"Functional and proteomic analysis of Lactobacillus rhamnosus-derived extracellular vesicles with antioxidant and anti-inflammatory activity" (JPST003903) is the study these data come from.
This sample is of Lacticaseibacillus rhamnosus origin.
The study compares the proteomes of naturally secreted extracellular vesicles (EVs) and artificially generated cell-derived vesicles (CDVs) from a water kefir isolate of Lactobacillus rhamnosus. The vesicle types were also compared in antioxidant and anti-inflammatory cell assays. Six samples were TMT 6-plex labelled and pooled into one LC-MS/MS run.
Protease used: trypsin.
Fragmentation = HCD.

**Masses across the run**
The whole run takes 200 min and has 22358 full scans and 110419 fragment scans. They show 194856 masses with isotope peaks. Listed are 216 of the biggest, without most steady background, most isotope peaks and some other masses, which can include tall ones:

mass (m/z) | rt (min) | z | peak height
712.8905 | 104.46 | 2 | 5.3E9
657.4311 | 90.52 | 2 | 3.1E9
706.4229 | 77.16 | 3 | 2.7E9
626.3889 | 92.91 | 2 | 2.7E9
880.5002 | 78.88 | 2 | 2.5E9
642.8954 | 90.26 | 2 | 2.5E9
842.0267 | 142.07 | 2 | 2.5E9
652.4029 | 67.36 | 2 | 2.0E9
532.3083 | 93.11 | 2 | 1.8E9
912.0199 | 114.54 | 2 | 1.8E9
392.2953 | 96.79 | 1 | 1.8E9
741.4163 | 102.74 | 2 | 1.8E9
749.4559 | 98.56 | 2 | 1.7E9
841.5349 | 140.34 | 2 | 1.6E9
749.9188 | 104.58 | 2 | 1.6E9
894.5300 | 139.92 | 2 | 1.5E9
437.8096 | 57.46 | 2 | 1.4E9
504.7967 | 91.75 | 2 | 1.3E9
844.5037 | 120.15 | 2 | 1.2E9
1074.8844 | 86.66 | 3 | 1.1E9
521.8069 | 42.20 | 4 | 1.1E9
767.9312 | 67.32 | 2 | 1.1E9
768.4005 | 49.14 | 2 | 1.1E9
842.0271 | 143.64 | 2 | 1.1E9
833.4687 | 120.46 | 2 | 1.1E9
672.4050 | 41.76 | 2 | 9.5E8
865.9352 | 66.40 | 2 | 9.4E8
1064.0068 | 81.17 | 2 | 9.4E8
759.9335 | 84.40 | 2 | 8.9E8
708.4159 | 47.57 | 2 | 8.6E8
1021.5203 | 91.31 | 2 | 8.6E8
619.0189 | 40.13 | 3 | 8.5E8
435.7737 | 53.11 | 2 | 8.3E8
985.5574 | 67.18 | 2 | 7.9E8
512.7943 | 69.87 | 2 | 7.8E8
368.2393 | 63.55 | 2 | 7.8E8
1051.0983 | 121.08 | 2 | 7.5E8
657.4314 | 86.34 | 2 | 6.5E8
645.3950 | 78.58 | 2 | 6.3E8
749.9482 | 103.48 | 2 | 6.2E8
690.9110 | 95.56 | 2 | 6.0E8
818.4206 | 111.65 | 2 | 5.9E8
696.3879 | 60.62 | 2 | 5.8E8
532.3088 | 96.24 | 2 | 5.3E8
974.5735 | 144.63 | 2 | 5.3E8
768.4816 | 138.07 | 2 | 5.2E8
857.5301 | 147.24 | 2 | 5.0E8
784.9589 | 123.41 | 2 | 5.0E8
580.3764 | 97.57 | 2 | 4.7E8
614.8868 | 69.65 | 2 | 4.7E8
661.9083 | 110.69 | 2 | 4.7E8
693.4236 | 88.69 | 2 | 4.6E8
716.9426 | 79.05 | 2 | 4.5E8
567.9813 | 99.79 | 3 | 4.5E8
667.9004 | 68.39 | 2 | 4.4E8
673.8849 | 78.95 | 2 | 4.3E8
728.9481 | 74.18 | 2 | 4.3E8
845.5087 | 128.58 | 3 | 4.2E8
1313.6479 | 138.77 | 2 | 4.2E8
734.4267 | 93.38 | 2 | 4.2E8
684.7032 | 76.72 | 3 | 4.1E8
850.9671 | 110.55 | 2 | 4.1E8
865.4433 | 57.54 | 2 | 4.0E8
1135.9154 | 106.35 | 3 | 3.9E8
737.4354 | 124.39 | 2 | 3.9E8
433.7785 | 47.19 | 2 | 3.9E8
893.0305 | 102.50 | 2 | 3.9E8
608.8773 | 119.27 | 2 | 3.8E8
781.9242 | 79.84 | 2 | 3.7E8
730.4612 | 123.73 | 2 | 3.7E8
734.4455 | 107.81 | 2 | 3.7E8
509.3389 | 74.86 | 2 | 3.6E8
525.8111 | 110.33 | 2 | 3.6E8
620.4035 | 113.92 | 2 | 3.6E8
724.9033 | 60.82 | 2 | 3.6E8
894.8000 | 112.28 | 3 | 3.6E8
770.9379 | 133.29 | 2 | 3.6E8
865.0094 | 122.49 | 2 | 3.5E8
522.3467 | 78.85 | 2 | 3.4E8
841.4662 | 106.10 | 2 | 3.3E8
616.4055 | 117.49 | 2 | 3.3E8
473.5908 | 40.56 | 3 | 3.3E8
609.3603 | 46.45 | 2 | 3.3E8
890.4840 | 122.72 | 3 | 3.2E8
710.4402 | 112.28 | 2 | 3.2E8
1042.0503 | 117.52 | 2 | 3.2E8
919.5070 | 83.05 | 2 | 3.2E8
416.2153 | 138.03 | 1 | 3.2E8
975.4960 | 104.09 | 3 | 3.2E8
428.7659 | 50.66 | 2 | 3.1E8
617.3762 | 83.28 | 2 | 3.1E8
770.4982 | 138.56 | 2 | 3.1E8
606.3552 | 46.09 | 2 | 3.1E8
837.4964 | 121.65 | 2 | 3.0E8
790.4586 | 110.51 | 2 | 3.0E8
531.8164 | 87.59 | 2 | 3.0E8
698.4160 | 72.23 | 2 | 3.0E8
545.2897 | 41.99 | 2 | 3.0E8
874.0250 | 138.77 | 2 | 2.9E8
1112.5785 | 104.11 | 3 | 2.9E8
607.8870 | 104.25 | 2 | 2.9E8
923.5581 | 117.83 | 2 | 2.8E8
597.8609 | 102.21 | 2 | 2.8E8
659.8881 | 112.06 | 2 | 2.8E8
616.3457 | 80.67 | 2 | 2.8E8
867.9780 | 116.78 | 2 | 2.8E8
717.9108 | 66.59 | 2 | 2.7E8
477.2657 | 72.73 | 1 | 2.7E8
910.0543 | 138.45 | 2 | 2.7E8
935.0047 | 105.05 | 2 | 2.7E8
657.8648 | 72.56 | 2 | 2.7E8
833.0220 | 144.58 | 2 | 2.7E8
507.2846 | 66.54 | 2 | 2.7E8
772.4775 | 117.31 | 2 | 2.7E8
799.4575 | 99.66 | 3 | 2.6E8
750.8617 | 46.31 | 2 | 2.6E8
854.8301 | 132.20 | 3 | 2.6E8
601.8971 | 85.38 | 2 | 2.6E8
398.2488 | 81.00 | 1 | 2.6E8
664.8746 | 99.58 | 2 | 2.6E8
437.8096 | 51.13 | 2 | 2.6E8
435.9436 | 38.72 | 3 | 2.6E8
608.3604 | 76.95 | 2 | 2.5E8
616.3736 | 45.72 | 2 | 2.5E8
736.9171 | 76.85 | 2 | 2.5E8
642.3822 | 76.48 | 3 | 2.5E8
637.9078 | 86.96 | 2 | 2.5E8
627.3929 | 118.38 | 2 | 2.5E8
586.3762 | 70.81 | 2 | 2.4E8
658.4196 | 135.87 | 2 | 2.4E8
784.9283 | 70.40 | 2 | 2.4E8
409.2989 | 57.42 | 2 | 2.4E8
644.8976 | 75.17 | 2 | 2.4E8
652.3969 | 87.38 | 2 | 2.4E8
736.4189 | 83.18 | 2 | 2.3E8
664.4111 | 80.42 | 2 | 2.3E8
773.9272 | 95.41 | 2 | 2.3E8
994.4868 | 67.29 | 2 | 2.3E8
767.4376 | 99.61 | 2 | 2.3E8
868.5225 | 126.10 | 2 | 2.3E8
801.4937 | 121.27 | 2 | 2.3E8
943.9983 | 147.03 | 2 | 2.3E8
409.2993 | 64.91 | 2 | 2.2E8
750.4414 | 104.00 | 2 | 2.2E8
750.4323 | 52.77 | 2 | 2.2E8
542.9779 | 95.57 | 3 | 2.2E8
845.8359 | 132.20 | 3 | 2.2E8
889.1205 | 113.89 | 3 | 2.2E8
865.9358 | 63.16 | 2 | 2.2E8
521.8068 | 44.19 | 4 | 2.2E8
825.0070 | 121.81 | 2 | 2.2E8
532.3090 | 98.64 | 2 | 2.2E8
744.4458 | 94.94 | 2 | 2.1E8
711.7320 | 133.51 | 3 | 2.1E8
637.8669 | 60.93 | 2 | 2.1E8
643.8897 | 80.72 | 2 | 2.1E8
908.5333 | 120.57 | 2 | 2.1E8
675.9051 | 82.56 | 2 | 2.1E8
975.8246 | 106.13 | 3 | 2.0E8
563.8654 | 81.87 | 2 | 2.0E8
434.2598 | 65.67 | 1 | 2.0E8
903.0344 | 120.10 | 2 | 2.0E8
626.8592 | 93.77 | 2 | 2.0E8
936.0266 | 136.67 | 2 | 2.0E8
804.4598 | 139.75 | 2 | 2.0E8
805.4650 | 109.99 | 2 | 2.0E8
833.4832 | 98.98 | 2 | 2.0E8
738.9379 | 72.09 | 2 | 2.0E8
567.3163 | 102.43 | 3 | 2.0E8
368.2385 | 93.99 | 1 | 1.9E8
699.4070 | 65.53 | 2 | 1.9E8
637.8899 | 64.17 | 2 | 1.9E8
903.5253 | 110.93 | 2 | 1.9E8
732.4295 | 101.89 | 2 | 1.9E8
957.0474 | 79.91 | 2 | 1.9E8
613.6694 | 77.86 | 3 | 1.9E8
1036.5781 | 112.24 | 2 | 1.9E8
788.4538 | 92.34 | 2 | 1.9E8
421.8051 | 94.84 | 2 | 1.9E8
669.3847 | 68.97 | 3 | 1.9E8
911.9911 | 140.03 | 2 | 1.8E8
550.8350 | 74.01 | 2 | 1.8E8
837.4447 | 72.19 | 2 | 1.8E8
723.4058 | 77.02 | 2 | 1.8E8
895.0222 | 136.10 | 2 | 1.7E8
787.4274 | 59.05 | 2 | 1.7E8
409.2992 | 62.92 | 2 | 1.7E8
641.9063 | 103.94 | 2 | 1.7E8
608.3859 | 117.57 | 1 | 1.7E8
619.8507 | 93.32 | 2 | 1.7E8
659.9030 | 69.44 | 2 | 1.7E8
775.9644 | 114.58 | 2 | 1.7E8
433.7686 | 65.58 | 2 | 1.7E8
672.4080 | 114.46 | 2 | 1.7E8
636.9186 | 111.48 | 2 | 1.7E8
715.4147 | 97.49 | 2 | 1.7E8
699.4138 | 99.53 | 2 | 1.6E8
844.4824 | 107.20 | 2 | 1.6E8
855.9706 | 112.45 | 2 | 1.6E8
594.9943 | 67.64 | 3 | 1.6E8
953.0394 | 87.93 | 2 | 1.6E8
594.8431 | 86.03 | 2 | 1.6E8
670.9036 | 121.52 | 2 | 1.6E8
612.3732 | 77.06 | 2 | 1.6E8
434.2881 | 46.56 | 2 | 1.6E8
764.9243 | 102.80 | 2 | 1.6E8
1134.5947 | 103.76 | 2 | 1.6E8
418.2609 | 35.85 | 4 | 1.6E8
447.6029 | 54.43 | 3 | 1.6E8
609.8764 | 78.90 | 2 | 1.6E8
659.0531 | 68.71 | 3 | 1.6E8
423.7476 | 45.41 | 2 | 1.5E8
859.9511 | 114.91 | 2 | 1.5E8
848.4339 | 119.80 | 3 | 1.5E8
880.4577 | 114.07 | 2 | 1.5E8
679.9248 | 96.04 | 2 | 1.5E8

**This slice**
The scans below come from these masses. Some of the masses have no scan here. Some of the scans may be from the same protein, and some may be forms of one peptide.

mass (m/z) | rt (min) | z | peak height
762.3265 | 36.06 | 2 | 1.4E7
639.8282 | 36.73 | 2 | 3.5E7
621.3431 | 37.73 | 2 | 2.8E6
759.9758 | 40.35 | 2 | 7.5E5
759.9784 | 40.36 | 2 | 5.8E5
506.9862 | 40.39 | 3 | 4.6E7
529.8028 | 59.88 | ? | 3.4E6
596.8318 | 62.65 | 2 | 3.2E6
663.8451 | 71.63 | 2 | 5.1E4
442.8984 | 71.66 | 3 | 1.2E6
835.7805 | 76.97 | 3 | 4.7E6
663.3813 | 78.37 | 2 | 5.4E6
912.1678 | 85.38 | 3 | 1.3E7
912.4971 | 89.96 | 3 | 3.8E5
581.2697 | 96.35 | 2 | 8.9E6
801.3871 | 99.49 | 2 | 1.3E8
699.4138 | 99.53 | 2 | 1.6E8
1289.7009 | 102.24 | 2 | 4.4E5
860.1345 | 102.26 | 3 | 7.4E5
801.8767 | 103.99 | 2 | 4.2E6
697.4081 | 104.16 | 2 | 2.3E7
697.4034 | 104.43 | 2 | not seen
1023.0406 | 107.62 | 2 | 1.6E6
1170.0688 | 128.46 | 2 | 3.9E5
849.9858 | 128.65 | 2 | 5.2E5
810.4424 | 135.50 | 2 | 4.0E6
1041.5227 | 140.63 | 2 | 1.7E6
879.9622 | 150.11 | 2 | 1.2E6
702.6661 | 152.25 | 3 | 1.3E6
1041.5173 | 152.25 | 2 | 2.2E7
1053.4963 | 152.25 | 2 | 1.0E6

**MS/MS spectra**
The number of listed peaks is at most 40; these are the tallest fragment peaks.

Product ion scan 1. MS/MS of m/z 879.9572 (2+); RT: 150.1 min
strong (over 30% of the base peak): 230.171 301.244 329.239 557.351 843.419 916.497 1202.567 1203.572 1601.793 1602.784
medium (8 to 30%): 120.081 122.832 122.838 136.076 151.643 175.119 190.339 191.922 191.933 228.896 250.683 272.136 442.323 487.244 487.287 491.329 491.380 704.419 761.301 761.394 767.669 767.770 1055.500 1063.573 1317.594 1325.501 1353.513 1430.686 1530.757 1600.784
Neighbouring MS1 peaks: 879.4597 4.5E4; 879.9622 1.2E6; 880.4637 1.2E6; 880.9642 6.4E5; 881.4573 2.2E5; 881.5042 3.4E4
Peptide candidates:
  (tmt)-VLDFPDFYMLNR (0.99)
Fragment assignments:
  120.081 F immonium
  136.076 Y immonium
  175.119 y1
  230.171 tag ion
  272.136 y2-NH3
  301.244 a1
  329.239 b1
  442.323 b2
  557.351 b3
  704.419 b4
  843.419 y6
  916.497 b6
  1055.500 y8
  1063.573 b7
  1202.567 y9
  1203.572 y9 iso1
  1317.594 y10
  1430.686 y11

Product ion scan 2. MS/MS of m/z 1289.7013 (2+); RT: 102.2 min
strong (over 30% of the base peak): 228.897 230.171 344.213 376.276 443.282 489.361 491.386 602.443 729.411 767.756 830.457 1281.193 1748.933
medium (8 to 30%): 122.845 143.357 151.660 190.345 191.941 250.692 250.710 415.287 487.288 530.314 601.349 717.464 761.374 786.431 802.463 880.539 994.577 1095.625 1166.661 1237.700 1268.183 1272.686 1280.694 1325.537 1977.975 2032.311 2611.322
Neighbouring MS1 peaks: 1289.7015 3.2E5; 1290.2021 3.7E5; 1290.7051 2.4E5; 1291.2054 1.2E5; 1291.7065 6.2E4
Peptide candidates:
  (tmt)-NVSAQTPQTNAAATNYDILK(tmt) (0.99)
Fragment assignments:
  230.171 tag ion
  344.213 b1
  376.276 y1
  415.287 a2
  443.282 b2
  489.361 y2
  530.314 b3
  601.349 b4
  602.443 y3
  717.464 y4
  729.411 b5
  802.463 a6
  830.457 b6
  880.539 y5
  994.577 y6
  1095.625 y7
  1166.661 y8
  1237.700 y9
  1280.694 precursor-H2O 2+
  1281.193 precursor-NH3 2+
  1748.933 y14

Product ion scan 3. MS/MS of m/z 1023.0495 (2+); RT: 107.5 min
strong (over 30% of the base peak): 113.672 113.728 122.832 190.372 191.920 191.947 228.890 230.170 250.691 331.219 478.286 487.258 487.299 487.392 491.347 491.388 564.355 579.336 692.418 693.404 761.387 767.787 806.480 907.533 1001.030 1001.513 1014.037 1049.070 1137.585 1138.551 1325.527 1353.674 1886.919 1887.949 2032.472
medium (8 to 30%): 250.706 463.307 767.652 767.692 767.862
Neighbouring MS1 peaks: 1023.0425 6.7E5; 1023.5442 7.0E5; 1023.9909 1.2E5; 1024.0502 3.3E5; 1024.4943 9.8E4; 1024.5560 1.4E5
Peptide candidates:
  (tmt)-TFTLSEDDTIETSK(tmt) (0.90)
Fragment assignments:
  230.170 tag ion
  331.219 b1
  463.307 y2
  478.286 b2
  564.355 y3
  579.336 b3
  692.418 b4
  693.404 y4
  806.480 y5
  907.533 y6
  1014.037 precursor-H2O 2+
  1137.585 y8
  1138.551 b8
  1353.674 y10

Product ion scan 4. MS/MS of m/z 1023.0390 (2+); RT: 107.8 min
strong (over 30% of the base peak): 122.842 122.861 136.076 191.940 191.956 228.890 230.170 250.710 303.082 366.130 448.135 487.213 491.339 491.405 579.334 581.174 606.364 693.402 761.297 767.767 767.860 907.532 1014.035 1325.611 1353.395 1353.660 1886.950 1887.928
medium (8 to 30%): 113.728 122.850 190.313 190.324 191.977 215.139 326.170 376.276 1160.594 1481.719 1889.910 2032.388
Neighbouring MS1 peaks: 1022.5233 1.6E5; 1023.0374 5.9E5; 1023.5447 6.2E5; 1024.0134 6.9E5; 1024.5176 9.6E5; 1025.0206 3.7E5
Same precursor as scan 3 and at about the same time. The peaks in common include scan 3's b3, y4, y6 and y10.
Peptide candidates:
  (tmt)-TFTLSEDDTIETSK(tmt) (0.90)
Fragment assignments:
  230.170 tag ion
  376.276 y1
  579.334 b3
  693.402 y4
  907.532 y6
  1014.035 precursor-H2O 2+
  1353.660 y10
  1481.719 b11

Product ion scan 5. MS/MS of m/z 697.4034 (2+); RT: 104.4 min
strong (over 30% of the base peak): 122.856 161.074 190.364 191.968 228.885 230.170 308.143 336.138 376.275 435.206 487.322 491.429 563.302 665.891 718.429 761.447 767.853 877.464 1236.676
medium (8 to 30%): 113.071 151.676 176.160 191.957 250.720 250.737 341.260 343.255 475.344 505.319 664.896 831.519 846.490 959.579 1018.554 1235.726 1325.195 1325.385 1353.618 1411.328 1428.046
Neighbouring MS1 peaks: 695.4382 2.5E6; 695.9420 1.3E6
Peptide candidates:
  (tmt)-AFDLNVEK(tmt) (0.90)
Fragment assignments:
  230.170 tag ion
  376.275 y1
  505.319 y2
  563.302 b3
  718.429 y4
  831.519 y5
  1018.554 b7

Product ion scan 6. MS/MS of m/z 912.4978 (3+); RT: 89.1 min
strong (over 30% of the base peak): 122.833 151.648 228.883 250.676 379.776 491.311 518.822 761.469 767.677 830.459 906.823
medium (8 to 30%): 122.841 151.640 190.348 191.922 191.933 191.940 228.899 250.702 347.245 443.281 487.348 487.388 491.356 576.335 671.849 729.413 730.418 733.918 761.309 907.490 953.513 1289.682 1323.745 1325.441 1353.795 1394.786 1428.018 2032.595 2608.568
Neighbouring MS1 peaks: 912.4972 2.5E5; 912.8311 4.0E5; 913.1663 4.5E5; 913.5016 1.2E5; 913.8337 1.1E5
Relative to scan 2, the neutral mass is about 157.08 Da heavier. The peaks in common include scan 2's b2, b5 and b6. Shifted by that mass: that scan's y8 to 1323.745 (y9 here), y9 to 1394.786 (y10 here).
Peptide candidates:
  (tmt)-NVSAQTPQTNAAATN(deam)YDILK(tmt)R (0.85)
Fragment assignments:
  379.776 y4 2+
  443.281 b2
  518.822 y6 2+
  576.335 y7 2+
  729.413 b5
  830.459 b6
  906.823 precursor-NH3 3+
  953.513 y15 2+
  1323.745 y9
  1394.786 y10

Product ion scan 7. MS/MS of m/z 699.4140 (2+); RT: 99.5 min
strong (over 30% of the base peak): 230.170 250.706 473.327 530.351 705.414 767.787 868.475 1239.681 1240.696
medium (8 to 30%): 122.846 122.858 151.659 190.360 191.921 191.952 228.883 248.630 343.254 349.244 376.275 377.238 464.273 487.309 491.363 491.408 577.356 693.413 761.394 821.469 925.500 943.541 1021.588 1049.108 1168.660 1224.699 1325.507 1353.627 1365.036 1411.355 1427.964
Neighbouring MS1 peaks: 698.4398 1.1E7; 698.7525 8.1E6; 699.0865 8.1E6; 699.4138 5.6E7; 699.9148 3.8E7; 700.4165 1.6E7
Peptide candidates:
  (tmt)-FSIQYGPK(tmt) (0.99)
Fragment assignments:
  230.170 tag ion
  349.244 a1
  376.275 y1
  377.238 b1
  464.273 b2
  473.327 y2
  530.351 y3
  577.356 b3
  693.413 y4
  705.414 b4
  821.469 y5
  868.475 b5
  925.500 b6
  1021.588 y7

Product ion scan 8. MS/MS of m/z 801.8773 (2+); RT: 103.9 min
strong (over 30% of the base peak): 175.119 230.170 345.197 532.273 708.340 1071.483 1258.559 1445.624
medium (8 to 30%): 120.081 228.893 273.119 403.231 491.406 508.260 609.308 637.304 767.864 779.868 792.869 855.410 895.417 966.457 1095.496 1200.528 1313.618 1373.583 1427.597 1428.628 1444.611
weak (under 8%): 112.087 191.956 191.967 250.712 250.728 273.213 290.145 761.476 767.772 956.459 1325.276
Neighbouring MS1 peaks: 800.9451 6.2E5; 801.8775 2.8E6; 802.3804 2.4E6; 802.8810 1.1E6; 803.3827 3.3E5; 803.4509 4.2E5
Peptide candidates:
  (tmt)-DYEAFTN(deam)EIDR (0.99)
Fragment assignments:
  112.087 R-NH3 immonium
  120.081 F immonium
  175.119 y1
  230.170 tag ion
  273.119 y2-NH3
  290.145 y2
  345.197 b1
  403.231 y3
  508.260 b2
  532.273 y4
  609.308 a3
  637.304 b3
  708.340 b4
  792.869 precursor-H2O 2+
  855.410 b5
  895.417 y7
  956.459 b6
  966.457 y8
  1071.483 b7
  1095.496 y9
  1200.528 b8
  1258.559 y10
  1313.618 b9
  1428.628 b10

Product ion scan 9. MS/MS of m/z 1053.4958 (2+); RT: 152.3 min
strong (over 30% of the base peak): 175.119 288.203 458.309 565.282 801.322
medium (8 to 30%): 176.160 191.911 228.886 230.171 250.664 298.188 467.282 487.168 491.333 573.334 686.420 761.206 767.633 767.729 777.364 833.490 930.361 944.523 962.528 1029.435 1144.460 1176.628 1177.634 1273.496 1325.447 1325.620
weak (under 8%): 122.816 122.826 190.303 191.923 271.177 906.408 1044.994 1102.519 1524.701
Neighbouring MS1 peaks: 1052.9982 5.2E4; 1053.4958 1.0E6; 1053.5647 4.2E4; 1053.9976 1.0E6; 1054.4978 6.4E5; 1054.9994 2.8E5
Peptide candidates:
  (tmt)-GYDPDEVDEFLDGIIR with an aluminium ion in place of three protons (+23.958 Da) (unlocalised) (0.90)
Fragment assignments:
  175.119 y1
  230.171 tag ion
  271.177 y2-NH3
  288.203 y2
  458.309 y4
  565.282 b3
  573.334 y5
  686.420 y6
  801.322 b5
  833.490 y7
  930.361 b6
  944.523 y8-H2O
  962.528 y8
  1029.435 b7
  1144.460 b8
  1176.628 y10
  1177.634 y10 iso1
  1273.496 b9

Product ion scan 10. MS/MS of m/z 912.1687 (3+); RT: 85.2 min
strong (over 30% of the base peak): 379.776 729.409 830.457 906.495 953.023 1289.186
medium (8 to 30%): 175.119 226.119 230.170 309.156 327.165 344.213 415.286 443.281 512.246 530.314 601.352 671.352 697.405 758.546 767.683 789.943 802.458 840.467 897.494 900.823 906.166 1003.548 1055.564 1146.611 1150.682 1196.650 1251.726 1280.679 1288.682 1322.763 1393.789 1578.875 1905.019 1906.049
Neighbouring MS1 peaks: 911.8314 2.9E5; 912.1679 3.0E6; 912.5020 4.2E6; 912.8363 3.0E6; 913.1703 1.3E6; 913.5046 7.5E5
Compared with scan 6, the neutral mass is about 0.99 Da lighter. The peaks in common include that scan's b2, b5, b6 and y4 2+. Moved by the same mass, divided by the ion's charge: that scan's y9 to 1322.763, y10 to 1393.789, y15 2+ to 953.023.
Peptide candidates:
  (tmt)-NVSAQTPQTNAAATNYDILK(tmt)R (0.99)
Fragment assignments:
  175.119 y1
  226.119 int(PQ)
  230.170 tag ion
  309.156 int(QTP-H2O)
  327.165 int(QTP)
  344.213 b1
  379.776 y4 2+
  415.286 a2
  443.281 b2
  512.246 int(PQTNA)
  530.314 b3
  601.352 b4
  697.405 y10 2+
  729.409 b5
  758.546 y4
  789.943 y12 2+
  802.458 a6
  830.457 b6
  840.467 y13 2+
  906.166 precursor-H2O 3+
  906.495 precursor-NH3 3+
  953.023 y15 2+
  1003.548 y16 2+
  1055.564 b8
  1146.611 y19 2+
  1150.682 y7
  1251.726 y8
  1322.763 y9
  1393.789 y10
  1578.875 y12

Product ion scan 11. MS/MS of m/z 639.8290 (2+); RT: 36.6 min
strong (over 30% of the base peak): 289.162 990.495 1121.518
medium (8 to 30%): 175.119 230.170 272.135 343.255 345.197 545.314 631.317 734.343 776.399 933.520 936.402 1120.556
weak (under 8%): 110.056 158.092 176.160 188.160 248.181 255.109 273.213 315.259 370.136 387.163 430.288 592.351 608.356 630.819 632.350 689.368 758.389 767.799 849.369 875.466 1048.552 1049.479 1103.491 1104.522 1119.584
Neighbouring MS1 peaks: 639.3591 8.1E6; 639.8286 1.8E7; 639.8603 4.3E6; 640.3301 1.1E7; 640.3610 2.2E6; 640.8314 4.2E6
Peptide candidates:
  (tmt)-LSDSGSVDNR (0.99)
Fragment assignments:
  158.092 y1-NH3
  175.119 y1
  230.170 tag ion
  272.135 y2-NH3
  289.162 y2
  315.259 a1
  343.255 b1
  387.163 y3-NH3
  430.288 b2
  545.314 b3
  630.819 precursor-H2O 2+
  631.317 precursor-NH3 2+
  632.350 b4
  689.368 b5
  734.343 y7
  758.389 b6-H2O
  776.399 b6
  849.369 y8
  875.466 b7
  936.402 y9
  990.495 b8

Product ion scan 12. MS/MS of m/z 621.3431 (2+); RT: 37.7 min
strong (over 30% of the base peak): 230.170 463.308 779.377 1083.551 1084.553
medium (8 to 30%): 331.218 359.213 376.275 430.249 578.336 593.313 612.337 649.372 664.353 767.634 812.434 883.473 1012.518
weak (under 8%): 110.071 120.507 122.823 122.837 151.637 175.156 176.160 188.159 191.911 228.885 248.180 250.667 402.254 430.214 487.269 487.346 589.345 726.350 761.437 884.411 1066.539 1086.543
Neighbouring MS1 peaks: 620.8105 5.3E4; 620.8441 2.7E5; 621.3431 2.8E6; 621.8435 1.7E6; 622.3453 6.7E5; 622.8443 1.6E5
Peptide candidates:
  (tmt)-EAYADSK(tmt) (0.99)
Fragment assignments:
  230.170 tag ion
  331.218 a1
  359.213 b1
  376.275 y1
  402.254 a2
  430.249 b2
  463.308 y2
  578.336 y3
  593.313 b3
  612.337 precursor-H2O 2+
  649.372 y4
  664.353 b4
  779.377 b5
  812.434 y5
  883.473 y6

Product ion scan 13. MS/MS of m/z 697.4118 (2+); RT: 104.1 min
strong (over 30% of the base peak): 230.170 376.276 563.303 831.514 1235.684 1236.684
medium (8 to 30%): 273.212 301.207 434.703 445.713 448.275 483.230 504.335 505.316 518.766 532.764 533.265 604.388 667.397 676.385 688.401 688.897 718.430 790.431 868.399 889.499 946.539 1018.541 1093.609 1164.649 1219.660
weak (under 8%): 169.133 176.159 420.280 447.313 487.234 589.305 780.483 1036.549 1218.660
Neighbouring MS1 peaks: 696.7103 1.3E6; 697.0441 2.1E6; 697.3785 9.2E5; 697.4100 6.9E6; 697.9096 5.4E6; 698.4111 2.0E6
Same precursor as scan 5 and at about the same time. The peaks in common include that scan's b3, b7, y1, y2, y4 and y5.
Peptide candidates:
  (tmt)-AFDLNVEK(tmt) (0.99)
Fragment assignments:
  230.170 tag ion
  273.212 a1
  301.207 b1
  376.276 y1
  420.280 a2
  448.275 b2
  505.316 y2
  563.303 b3
  604.388 y3
  676.385 b4
  688.401 precursor-H2O 2+
  688.897 precursor-NH3 2+
  718.430 y4
  790.431 b5
  831.514 y5
  889.499 b6
  946.539 y6
  1018.541 b7
  1093.609 y7
Likely interfering peptide: (tmt)-EHEQDPVIMLYGAK(tmt) [z=3] - y2 447.313, y3 504.335, y4 667.397, y5 780.483, b5 868.399

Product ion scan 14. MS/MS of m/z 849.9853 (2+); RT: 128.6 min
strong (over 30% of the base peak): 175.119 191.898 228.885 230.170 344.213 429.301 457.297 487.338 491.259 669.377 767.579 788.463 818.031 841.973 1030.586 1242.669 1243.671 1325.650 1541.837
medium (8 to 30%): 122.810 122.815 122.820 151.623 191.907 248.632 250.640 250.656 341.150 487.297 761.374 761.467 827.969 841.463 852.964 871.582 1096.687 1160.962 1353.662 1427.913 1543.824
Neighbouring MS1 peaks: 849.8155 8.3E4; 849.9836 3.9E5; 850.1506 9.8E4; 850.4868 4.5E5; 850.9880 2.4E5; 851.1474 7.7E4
Peptide candidates:
  (tmt)-NLPDLETVTQIAR (0.85)
Fragment assignments:
  175.119 y1
  230.170 tag ion
  344.213 b1
  429.301 a2
  457.297 b2
  487.297 y4
  669.377 b4
  788.463 y7
  841.463 precursor-NH3 2+
  841.973 precursor-NH3 2+ iso1
  1030.586 y9
  1242.669 y11
  1243.671 y11 iso1

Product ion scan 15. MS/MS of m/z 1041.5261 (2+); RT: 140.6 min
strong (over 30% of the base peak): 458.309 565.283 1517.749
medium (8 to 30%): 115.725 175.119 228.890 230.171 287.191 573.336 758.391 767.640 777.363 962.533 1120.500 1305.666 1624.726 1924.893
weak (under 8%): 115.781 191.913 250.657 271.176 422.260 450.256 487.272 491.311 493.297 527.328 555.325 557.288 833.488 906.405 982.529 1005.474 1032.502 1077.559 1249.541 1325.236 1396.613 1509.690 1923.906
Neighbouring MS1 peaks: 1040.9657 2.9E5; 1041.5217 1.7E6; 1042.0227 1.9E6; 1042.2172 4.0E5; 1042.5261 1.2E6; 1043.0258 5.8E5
Against scan 9, the neutral mass is about 23.94 Da lighter. The peaks in common include scan 9's b3, y1, y4, y5, y7 and y8. Moved by the same mass: that scan's b6 to 906.405, b7 to 1005.474, b8 to 1120.500, b9 to 1249.541.
Peptide candidates:
  (tmt)-GYDPDEVDEFLDGIIR (0.90)
Fragment assignments:
  175.119 y1
  230.171 tag ion
  271.176 y2-NH3
  287.191 b1
  422.260 a2
  450.256 b2
  458.309 y4
  555.325 y5-H2O
  565.283 b3
  573.336 y5
  777.363 b5
  833.488 y7
  906.405 b6
  962.533 y8
  1005.474 b7
  1032.502 precursor-H2O 2+
  1077.559 y9
  1120.500 b8
  1249.541 b9
  1305.666 y11
  1396.613 b10
  1509.690 b11
  1517.749 y13
  1624.726 b12

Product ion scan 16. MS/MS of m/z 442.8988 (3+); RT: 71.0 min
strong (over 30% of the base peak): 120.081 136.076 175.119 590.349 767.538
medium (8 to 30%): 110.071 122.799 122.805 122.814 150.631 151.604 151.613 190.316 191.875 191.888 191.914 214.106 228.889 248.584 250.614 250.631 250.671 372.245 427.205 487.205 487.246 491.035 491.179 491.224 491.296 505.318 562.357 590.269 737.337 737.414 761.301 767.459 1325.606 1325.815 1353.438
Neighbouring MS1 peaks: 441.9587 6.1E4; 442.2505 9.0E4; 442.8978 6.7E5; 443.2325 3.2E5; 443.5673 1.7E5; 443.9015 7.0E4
Peptide candidates:
  (tmt)-AAAFFYHDR (0.99)
Fragment assignments:
  110.071 H immonium
  120.081 F immonium
  136.076 Y immonium
  175.119 y1
  214.106 y3 2+
  372.245 b2
  427.205 y3
  562.357 a4
  590.269 y4
  590.349 b4
  737.337 y5
  737.414 b5

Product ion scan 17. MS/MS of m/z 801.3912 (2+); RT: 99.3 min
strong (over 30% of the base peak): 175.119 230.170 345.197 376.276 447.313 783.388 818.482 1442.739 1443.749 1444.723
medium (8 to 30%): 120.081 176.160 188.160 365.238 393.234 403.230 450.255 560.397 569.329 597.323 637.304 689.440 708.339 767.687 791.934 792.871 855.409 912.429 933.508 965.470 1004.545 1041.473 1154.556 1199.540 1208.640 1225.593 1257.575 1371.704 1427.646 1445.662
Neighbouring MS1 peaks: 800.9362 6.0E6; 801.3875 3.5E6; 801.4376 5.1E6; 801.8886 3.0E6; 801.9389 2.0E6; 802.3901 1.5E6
Compared with scan 8, the neutral mass is about 0.97 Da lighter. Shared peaks include scan 8's b1, b3, b4, b5, y1 and y3. Moved by the same mass: that scan's b8 to 1199.540, b10 to 1427.646, y8 to 965.470, y10 to 1257.575.
Peptide candidates:
  (tmt)-DYEAFTNEIDR (0.99)
Fragment assignments:
  120.081 F immonium
  175.119 y1
  230.170 tag ion
  345.197 b1
  403.230 y3
  637.304 b3
  708.339 b4
  792.871 precursor-NH3 2+
  855.409 b5
  965.470 y8
  1199.540 b8
  1257.575 y10
  1427.646 b10
Likely interfering peptide: (tmt)-YGFADEEIAK(tmt) [z=2] - y1 376.276, y2 447.313, b2 450.255, y3 560.397, b3 597.323, y4 689.440, b5 783.388, y5 818.482, b6 912.429, y6 933.508, y7 1004.545, b7 1041.473, b8 1154.556, y9 1208.640, b9 1225.593

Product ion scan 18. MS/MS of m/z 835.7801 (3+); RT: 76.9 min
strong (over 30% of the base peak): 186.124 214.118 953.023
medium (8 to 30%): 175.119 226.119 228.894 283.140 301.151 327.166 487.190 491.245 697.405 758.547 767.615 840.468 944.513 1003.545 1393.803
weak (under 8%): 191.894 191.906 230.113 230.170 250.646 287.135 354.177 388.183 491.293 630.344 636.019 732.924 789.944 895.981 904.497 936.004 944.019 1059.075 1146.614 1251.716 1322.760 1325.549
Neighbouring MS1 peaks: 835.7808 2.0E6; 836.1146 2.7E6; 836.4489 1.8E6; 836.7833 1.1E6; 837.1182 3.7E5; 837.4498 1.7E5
Relative to scan 10, this peptide measures about 229.17 Da lighter. Shared peaks include that scan's y9, y10, y10 2+, y12 2+, y13 2+, y15 2+, y16 2+ and y19 2+. Shifted by that mass: scan 10's b2 to 214.118, b3 to 301.151.
Peptide candidates:
  NVSAQTPQTNAAATNYDILK(tmt)R (0.99)
Fragment assignments:
  175.119 y1
  186.124 a2
  214.118 b2
  226.119 int(PQ)
  230.113 int(QT)
  230.170 tag ion
  283.140 b3-H2O
  287.135 int(SAQ)
  301.151 b3
  327.166 int(QTP)
  354.177 b4-H2O
  388.183 int(SAQT)
  697.405 y10 2+
  732.924 y11 2+
  758.547 y4
  789.944 y12 2+
  840.468 y13 2+
  895.981 y14-NH3 2+
  904.497 y14 2+
  944.019 y15-H2O 2+
  944.513 y15-NH3 2+
  953.023 y15 2+
  1003.545 y16 2+
  1146.614 y19 2+
  1251.716 y8
  1322.760 y9
  1393.803 y10

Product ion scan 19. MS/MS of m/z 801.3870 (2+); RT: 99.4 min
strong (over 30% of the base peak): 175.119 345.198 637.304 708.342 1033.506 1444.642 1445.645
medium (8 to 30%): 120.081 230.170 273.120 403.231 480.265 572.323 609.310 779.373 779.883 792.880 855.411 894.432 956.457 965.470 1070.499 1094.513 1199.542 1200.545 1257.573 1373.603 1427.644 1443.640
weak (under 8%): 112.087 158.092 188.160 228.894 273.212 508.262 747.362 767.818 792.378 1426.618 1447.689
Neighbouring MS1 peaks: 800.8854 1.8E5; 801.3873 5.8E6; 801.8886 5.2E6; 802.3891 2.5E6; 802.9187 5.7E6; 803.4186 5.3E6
Same precursor as scan 17 and at about the same time. Recurring here: scan 17's b4, b5, b8, b10, y1, y3, y8 and y10.
Peptide candidates:
  (tmt)-DYEAFTNEIDR (0.99)
Fragment assignments:
  112.087 R-NH3 immonium
  120.081 F immonium
  158.092 y1-NH3
  175.119 y1
  230.170 tag ion
  273.120 y2-NH3
  345.198 b1
  403.231 y3
  480.265 a2
  508.262 b2
  609.310 a3
  637.304 b3
  708.342 b4
  747.362 y6
  792.378 precursor-H2O 2+
  792.880 precursor-NH3 2+
  855.411 b5
  894.432 y7
  956.457 b6
  965.470 y8
  1070.499 b7
  1094.513 y9
  1199.542 b8
  1200.545 b8 iso1
  1257.573 y10
  1427.644 b10

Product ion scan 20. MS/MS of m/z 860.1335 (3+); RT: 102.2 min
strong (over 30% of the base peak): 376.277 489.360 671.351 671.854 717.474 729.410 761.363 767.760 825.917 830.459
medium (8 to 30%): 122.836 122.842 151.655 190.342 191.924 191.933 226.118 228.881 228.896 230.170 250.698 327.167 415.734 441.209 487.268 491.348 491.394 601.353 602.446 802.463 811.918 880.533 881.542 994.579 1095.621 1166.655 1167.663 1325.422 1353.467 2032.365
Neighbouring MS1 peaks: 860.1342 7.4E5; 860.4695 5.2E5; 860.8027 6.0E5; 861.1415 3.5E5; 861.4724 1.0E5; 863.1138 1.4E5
The same neutral mass as scan 2, in a different charge state and at about the same time. Shared peaks include that scan's y1, y2, y3, y4, y5, y6, y7 and y8.
Peptide candidates:
  (tmt)-NVSAQTPQTNAAATNYDILK(tmt) (0.99)
Fragment assignments:
  226.118 int(PQ)
  230.170 tag ion
  327.167 int(QTP)
  376.277 y1
  441.209 int(PQTN)
  489.360 y2
  601.353 b4
  602.446 y3
  717.474 y4
  729.410 b5
  802.463 a6
  830.459 b6
  880.533 y5
  994.579 y6
  1095.621 y7
  1166.655 y8
  1167.663 y8 iso1

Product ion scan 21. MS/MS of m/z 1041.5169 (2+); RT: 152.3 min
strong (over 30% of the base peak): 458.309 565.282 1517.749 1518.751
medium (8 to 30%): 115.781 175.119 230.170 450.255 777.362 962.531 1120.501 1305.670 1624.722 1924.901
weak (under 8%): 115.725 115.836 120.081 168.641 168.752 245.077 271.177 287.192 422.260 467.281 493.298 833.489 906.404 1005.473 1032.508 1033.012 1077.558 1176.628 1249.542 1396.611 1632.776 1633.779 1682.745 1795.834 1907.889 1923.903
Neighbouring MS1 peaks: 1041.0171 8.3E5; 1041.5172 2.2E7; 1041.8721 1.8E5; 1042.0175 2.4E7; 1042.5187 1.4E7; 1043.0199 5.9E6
Same precursor as scan 15, but 12 min later. Shared peaks include that scan's b12, y1, y4, y7, y8, y9, y11 and y13.
Peptide candidates:
  (tmt)-GYDPDEVDEFLDGIIR (0.99)
Fragment assignments:
  120.081 F immonium
  175.119 y1
  230.170 tag ion
  245.077 int(DE)
  271.177 y2-NH3
  287.192 b1
  422.260 a2
  450.255 b2
  458.309 y4
  565.282 b3
  777.362 b5
  833.489 y7
  906.404 b6
  962.531 y8
  1005.473 b7
  1032.508 precursor-H2O 2+
  1033.012 precursor-H2O 2+ iso1
  1077.558 y9
  1120.501 b8
  1176.628 y10
  1249.542 b9
  1305.670 y11
  1396.611 b10
  1517.749 y13
  1518.751 y13 iso1
  1624.722 b12
  1632.776 y14
  1633.779 y14 iso1
  1795.834 y15

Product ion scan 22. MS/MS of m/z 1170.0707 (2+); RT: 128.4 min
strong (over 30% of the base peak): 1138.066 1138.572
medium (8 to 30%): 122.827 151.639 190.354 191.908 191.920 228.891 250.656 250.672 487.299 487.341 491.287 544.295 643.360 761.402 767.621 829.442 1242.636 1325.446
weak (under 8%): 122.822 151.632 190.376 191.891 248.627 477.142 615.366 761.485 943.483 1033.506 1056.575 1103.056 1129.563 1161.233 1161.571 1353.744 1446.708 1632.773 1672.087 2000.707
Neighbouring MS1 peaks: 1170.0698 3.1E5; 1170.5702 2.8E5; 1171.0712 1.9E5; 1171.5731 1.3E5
Peptide candidates:
  (tmt)-GEQVWNLADFQTVEGNM(ox)R (0.90)
Fragment assignments:
  544.295 b3
  615.366 a4
  643.360 b4
  829.442 b5
  943.483 b6
  1033.506 y9-CH4SO
  1056.575 b7
  1138.066 precursor-CH4SO 2+
  1138.572 precursor-CH4SO 2+ iso1
  1161.571 precursor-NH3 2+
  1242.636 b9
  1446.708 y13-CH4SO
  1632.773 y14-CH4SO

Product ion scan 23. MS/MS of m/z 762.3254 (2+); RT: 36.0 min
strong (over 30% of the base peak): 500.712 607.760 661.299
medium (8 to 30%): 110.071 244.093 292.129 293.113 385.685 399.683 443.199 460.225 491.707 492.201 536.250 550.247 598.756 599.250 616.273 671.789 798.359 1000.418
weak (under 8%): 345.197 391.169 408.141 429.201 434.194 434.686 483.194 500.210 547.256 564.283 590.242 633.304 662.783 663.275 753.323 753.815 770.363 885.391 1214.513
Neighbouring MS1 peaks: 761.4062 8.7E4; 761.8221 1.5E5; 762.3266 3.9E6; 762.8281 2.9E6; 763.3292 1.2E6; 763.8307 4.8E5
Peptide candidates:
  (tmt)-DDSNHSDVDQY (0.99)
Fragment assignments:
  110.071 H immonium
  244.093 int(DQ)
  292.129 y2-H2O
  293.113 y2-NH3
  345.197 b1
  391.169 b5-NH3 2+
  399.683 b5 2+
  408.141 y3-NH3
  434.194 b6-H2O 2+
  434.686 b6-NH3 2+
  443.199 b6 2+
  460.225 b2
  491.707 b7-H2O 2+
  492.201 b7-NH3 2+
  500.712 b7 2+
  547.256 b3
  550.247 b8 2+
  598.756 b9-H2O 2+
  599.250 b9-NH3 2+
  607.760 b9 2+
  633.304 a4
  661.299 b4
  662.783 b10-H2O 2+
  663.275 b10-NH3 2+
  671.789 b10 2+
  753.323 precursor-H2O 2+
  753.815 precursor-NH3 2+
  770.363 a5
  798.359 b5
  885.391 b6
  1000.418 b7
  1214.513 b9

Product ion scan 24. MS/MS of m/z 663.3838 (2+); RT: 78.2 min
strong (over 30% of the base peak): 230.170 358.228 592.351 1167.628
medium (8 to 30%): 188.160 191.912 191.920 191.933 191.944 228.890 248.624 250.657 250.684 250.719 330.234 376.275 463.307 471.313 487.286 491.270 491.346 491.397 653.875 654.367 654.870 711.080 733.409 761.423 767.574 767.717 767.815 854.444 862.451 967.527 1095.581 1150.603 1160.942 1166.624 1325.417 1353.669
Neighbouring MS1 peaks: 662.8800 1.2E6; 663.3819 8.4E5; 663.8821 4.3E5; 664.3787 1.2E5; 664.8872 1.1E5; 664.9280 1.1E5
Peptide candidates:
  (tmt)-QIFDESK(tmt) via the M+1 peak (0.98)
Fragment assignments:
  230.170 tag ion
  330.234 a1
  358.228 b1
  376.275 y1
  463.307 y2
  471.313 b2
  592.351 y3
  653.875 precursor-H2O 2+
  654.367 precursor-NH3 2+
  654.870 precursor-NH3 2+ iso1
  733.409 b4
  854.444 y5
  862.451 b5
  967.527 y6

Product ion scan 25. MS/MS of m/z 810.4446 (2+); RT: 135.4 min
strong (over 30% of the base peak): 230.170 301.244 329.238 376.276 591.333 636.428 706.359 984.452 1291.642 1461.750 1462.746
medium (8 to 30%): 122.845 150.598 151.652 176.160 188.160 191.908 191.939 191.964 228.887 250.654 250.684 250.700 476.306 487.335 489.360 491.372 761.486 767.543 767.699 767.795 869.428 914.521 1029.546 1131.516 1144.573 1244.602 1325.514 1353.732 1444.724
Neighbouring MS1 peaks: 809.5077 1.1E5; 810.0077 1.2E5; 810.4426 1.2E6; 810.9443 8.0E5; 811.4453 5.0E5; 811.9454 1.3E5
Peptide candidates:
  (tmt)-VFDDYDFIK(tmt) (0.99)
Fragment assignments:
  230.170 tag ion
  301.244 a1
  329.238 b1
  376.276 y1
  476.306 b2
  489.360 y2
  591.333 b3
  636.428 y3
  706.359 b4
  869.428 b5
  914.521 y5
  984.452 b6
  1029.546 y6
  1131.516 b7
  1144.573 y7
  1244.602 b8
  1291.642 y8

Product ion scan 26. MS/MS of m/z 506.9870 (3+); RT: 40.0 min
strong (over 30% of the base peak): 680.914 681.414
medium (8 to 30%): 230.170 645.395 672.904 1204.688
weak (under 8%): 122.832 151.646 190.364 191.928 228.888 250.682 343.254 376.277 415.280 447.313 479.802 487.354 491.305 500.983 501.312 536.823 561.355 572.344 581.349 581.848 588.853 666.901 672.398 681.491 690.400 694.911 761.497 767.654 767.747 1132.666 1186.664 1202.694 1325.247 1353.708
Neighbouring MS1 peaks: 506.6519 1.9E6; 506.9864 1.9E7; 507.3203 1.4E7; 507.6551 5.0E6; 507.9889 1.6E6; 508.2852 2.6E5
Peptide candidates:
  (tmt)-LK(tmt)EENAK(tmt) (0.99)
Fragment assignments:
  230.170 tag ion
  343.254 b1
  376.277 y1
  415.280 b3 2+
  447.313 y2
  479.802 b4 2+
  500.983 precursor-H2O 3+
  501.312 precursor-NH3 3+
  536.823 b5 2+
  561.355 y3
  572.344 b6 2+
  588.853 y6 2+
  690.400 y4

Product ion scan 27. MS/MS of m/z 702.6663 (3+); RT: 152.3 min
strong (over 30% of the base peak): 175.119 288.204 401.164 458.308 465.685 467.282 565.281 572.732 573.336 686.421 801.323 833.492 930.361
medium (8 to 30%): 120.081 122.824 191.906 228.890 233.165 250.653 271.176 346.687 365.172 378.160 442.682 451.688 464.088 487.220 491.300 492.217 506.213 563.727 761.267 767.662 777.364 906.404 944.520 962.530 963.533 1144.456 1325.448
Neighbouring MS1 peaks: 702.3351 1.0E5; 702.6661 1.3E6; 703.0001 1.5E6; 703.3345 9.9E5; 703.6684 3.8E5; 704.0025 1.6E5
The same neutral mass as scan 9, at another charge and at about the same time. Shared peaks include scan 9's b8, y1, y2, y4, y5, y6, y7 and y8.
Peptide candidates:
  (tmt)-GYDPDEVDEFLDGIIR with an aluminium ion in place of three protons (+23.958 Da); the site is not settled (0.90)
Fragment assignments:
  120.081 F immonium
  175.119 y1
  271.176 y2-NH3
  288.204 y2
  458.308 y4
  565.281 b3
  573.336 y5
  686.421 y6
  801.323 b5
  833.492 y7
  930.361 b6
  944.520 y8-H2O
  962.530 y8
  963.533 y8 iso1
  1144.456 b8

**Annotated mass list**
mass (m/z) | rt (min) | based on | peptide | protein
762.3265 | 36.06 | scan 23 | (tmt)-DDSNHSDVDQY | gpsB
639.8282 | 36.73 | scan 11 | (tmt)-LSDSGSVDNR | gpsB
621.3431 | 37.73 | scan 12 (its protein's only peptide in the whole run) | (tmt)-EAYADSK(tmt) | Nucleoside 2-deoxyribosyltransferase (A0A7Z9BB16) (rests on one peptide)
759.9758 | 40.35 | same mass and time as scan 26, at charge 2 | (tmt)-LK(tmt)EENAK(tmt) | gpsB
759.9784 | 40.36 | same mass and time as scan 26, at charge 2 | (tmt)-LK(tmt)EENAK(tmt) | gpsB
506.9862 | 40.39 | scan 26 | (tmt)-LK(tmt)EENAK(tmt) | gpsB
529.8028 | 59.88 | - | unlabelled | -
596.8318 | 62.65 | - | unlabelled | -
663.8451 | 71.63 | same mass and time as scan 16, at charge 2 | (tmt)-AAAFFYHDR | uidA
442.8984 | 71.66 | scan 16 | (tmt)-AAAFFYHDR | uidA
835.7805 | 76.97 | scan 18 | NVSAQTPQTNAAATNYDILK(tmt)R | gpsB
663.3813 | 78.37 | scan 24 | (tmt)-QIFDESK(tmt) via the M+1 peak | uidA
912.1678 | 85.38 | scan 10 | (tmt)-NVSAQTPQTNAAATNYDILK(tmt)R | gpsB
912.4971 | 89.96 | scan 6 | (tmt)-NVSAQTPQTNAAATN(deam)YDILK(tmt)R | gpsB
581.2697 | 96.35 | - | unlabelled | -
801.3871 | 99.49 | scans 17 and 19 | (tmt)-DYEAFTNEIDR | gpsB
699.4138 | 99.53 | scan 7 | (tmt)-FSIQYGPK(tmt) | gpsB
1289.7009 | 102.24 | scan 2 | (tmt)-NVSAQTPQTNAAATNYDILK(tmt) | gpsB
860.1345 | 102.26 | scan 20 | (tmt)-NVSAQTPQTNAAATNYDILK(tmt) | gpsB
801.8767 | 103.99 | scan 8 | (tmt)-DYEAFTN(deam)EIDR | gpsB
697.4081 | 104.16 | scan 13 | (tmt)-AFDLNVEK(tmt) | uidA
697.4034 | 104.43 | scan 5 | (tmt)-AFDLNVEK(tmt) | uidA
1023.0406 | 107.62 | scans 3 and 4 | (tmt)-TFTLSEDDTIETSK(tmt) | uidA
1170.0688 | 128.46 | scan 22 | (tmt)-GEQVWNLADFQTVEGNM(ox)R | uidA
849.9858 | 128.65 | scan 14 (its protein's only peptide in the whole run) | (tmt)-NLPDLETVTQIAR | HTH cro/C1-type domain-containing protein (A0A6N3AUA9) (rests on one peptide)
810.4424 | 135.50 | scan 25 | (tmt)-VFDDYDFIK(tmt) | uidA
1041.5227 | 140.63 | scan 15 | (tmt)-GYDPDEVDEFLDGIIR | gpsB
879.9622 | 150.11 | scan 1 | (tmt)-VLDFPDFYMLNR | uidA
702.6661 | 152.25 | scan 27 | (tmt)-GYDPDEVDEFLDGIIR and an aluminium ion in place of three protons (+23.958 Da), position not fixed by the fragments | gpsB
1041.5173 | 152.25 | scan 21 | (tmt)-GYDPDEVDEFLDGIIR | gpsB
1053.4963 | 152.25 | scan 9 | (tmt)-GYDPDEVDEFLDGIIR + an aluminium ion in place of three protons (+23.958 Da) (site open) | gpsB

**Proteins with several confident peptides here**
- Scans 1, 3, 4, 5, 13, 16, 22, 24 and 25: 7 peptides of Beta-glucuronidase (uidA, A0A7Y7QF62). These scans cover residues 310-317, 429-435, 445-470, 541-567 and 584-592 of its 603 residues.
- Scans 2, 6, 7, 8, 9, 10, 11, 15, 17, 18, 19, 20, 21, 23, 26 and 27: 8 peptides of Cell cycle protein GpsB (gpsB, A0A0E3CN75). These scans cover residues 9-16, 29-62, 79-99 and 112-132 of its 132 residues.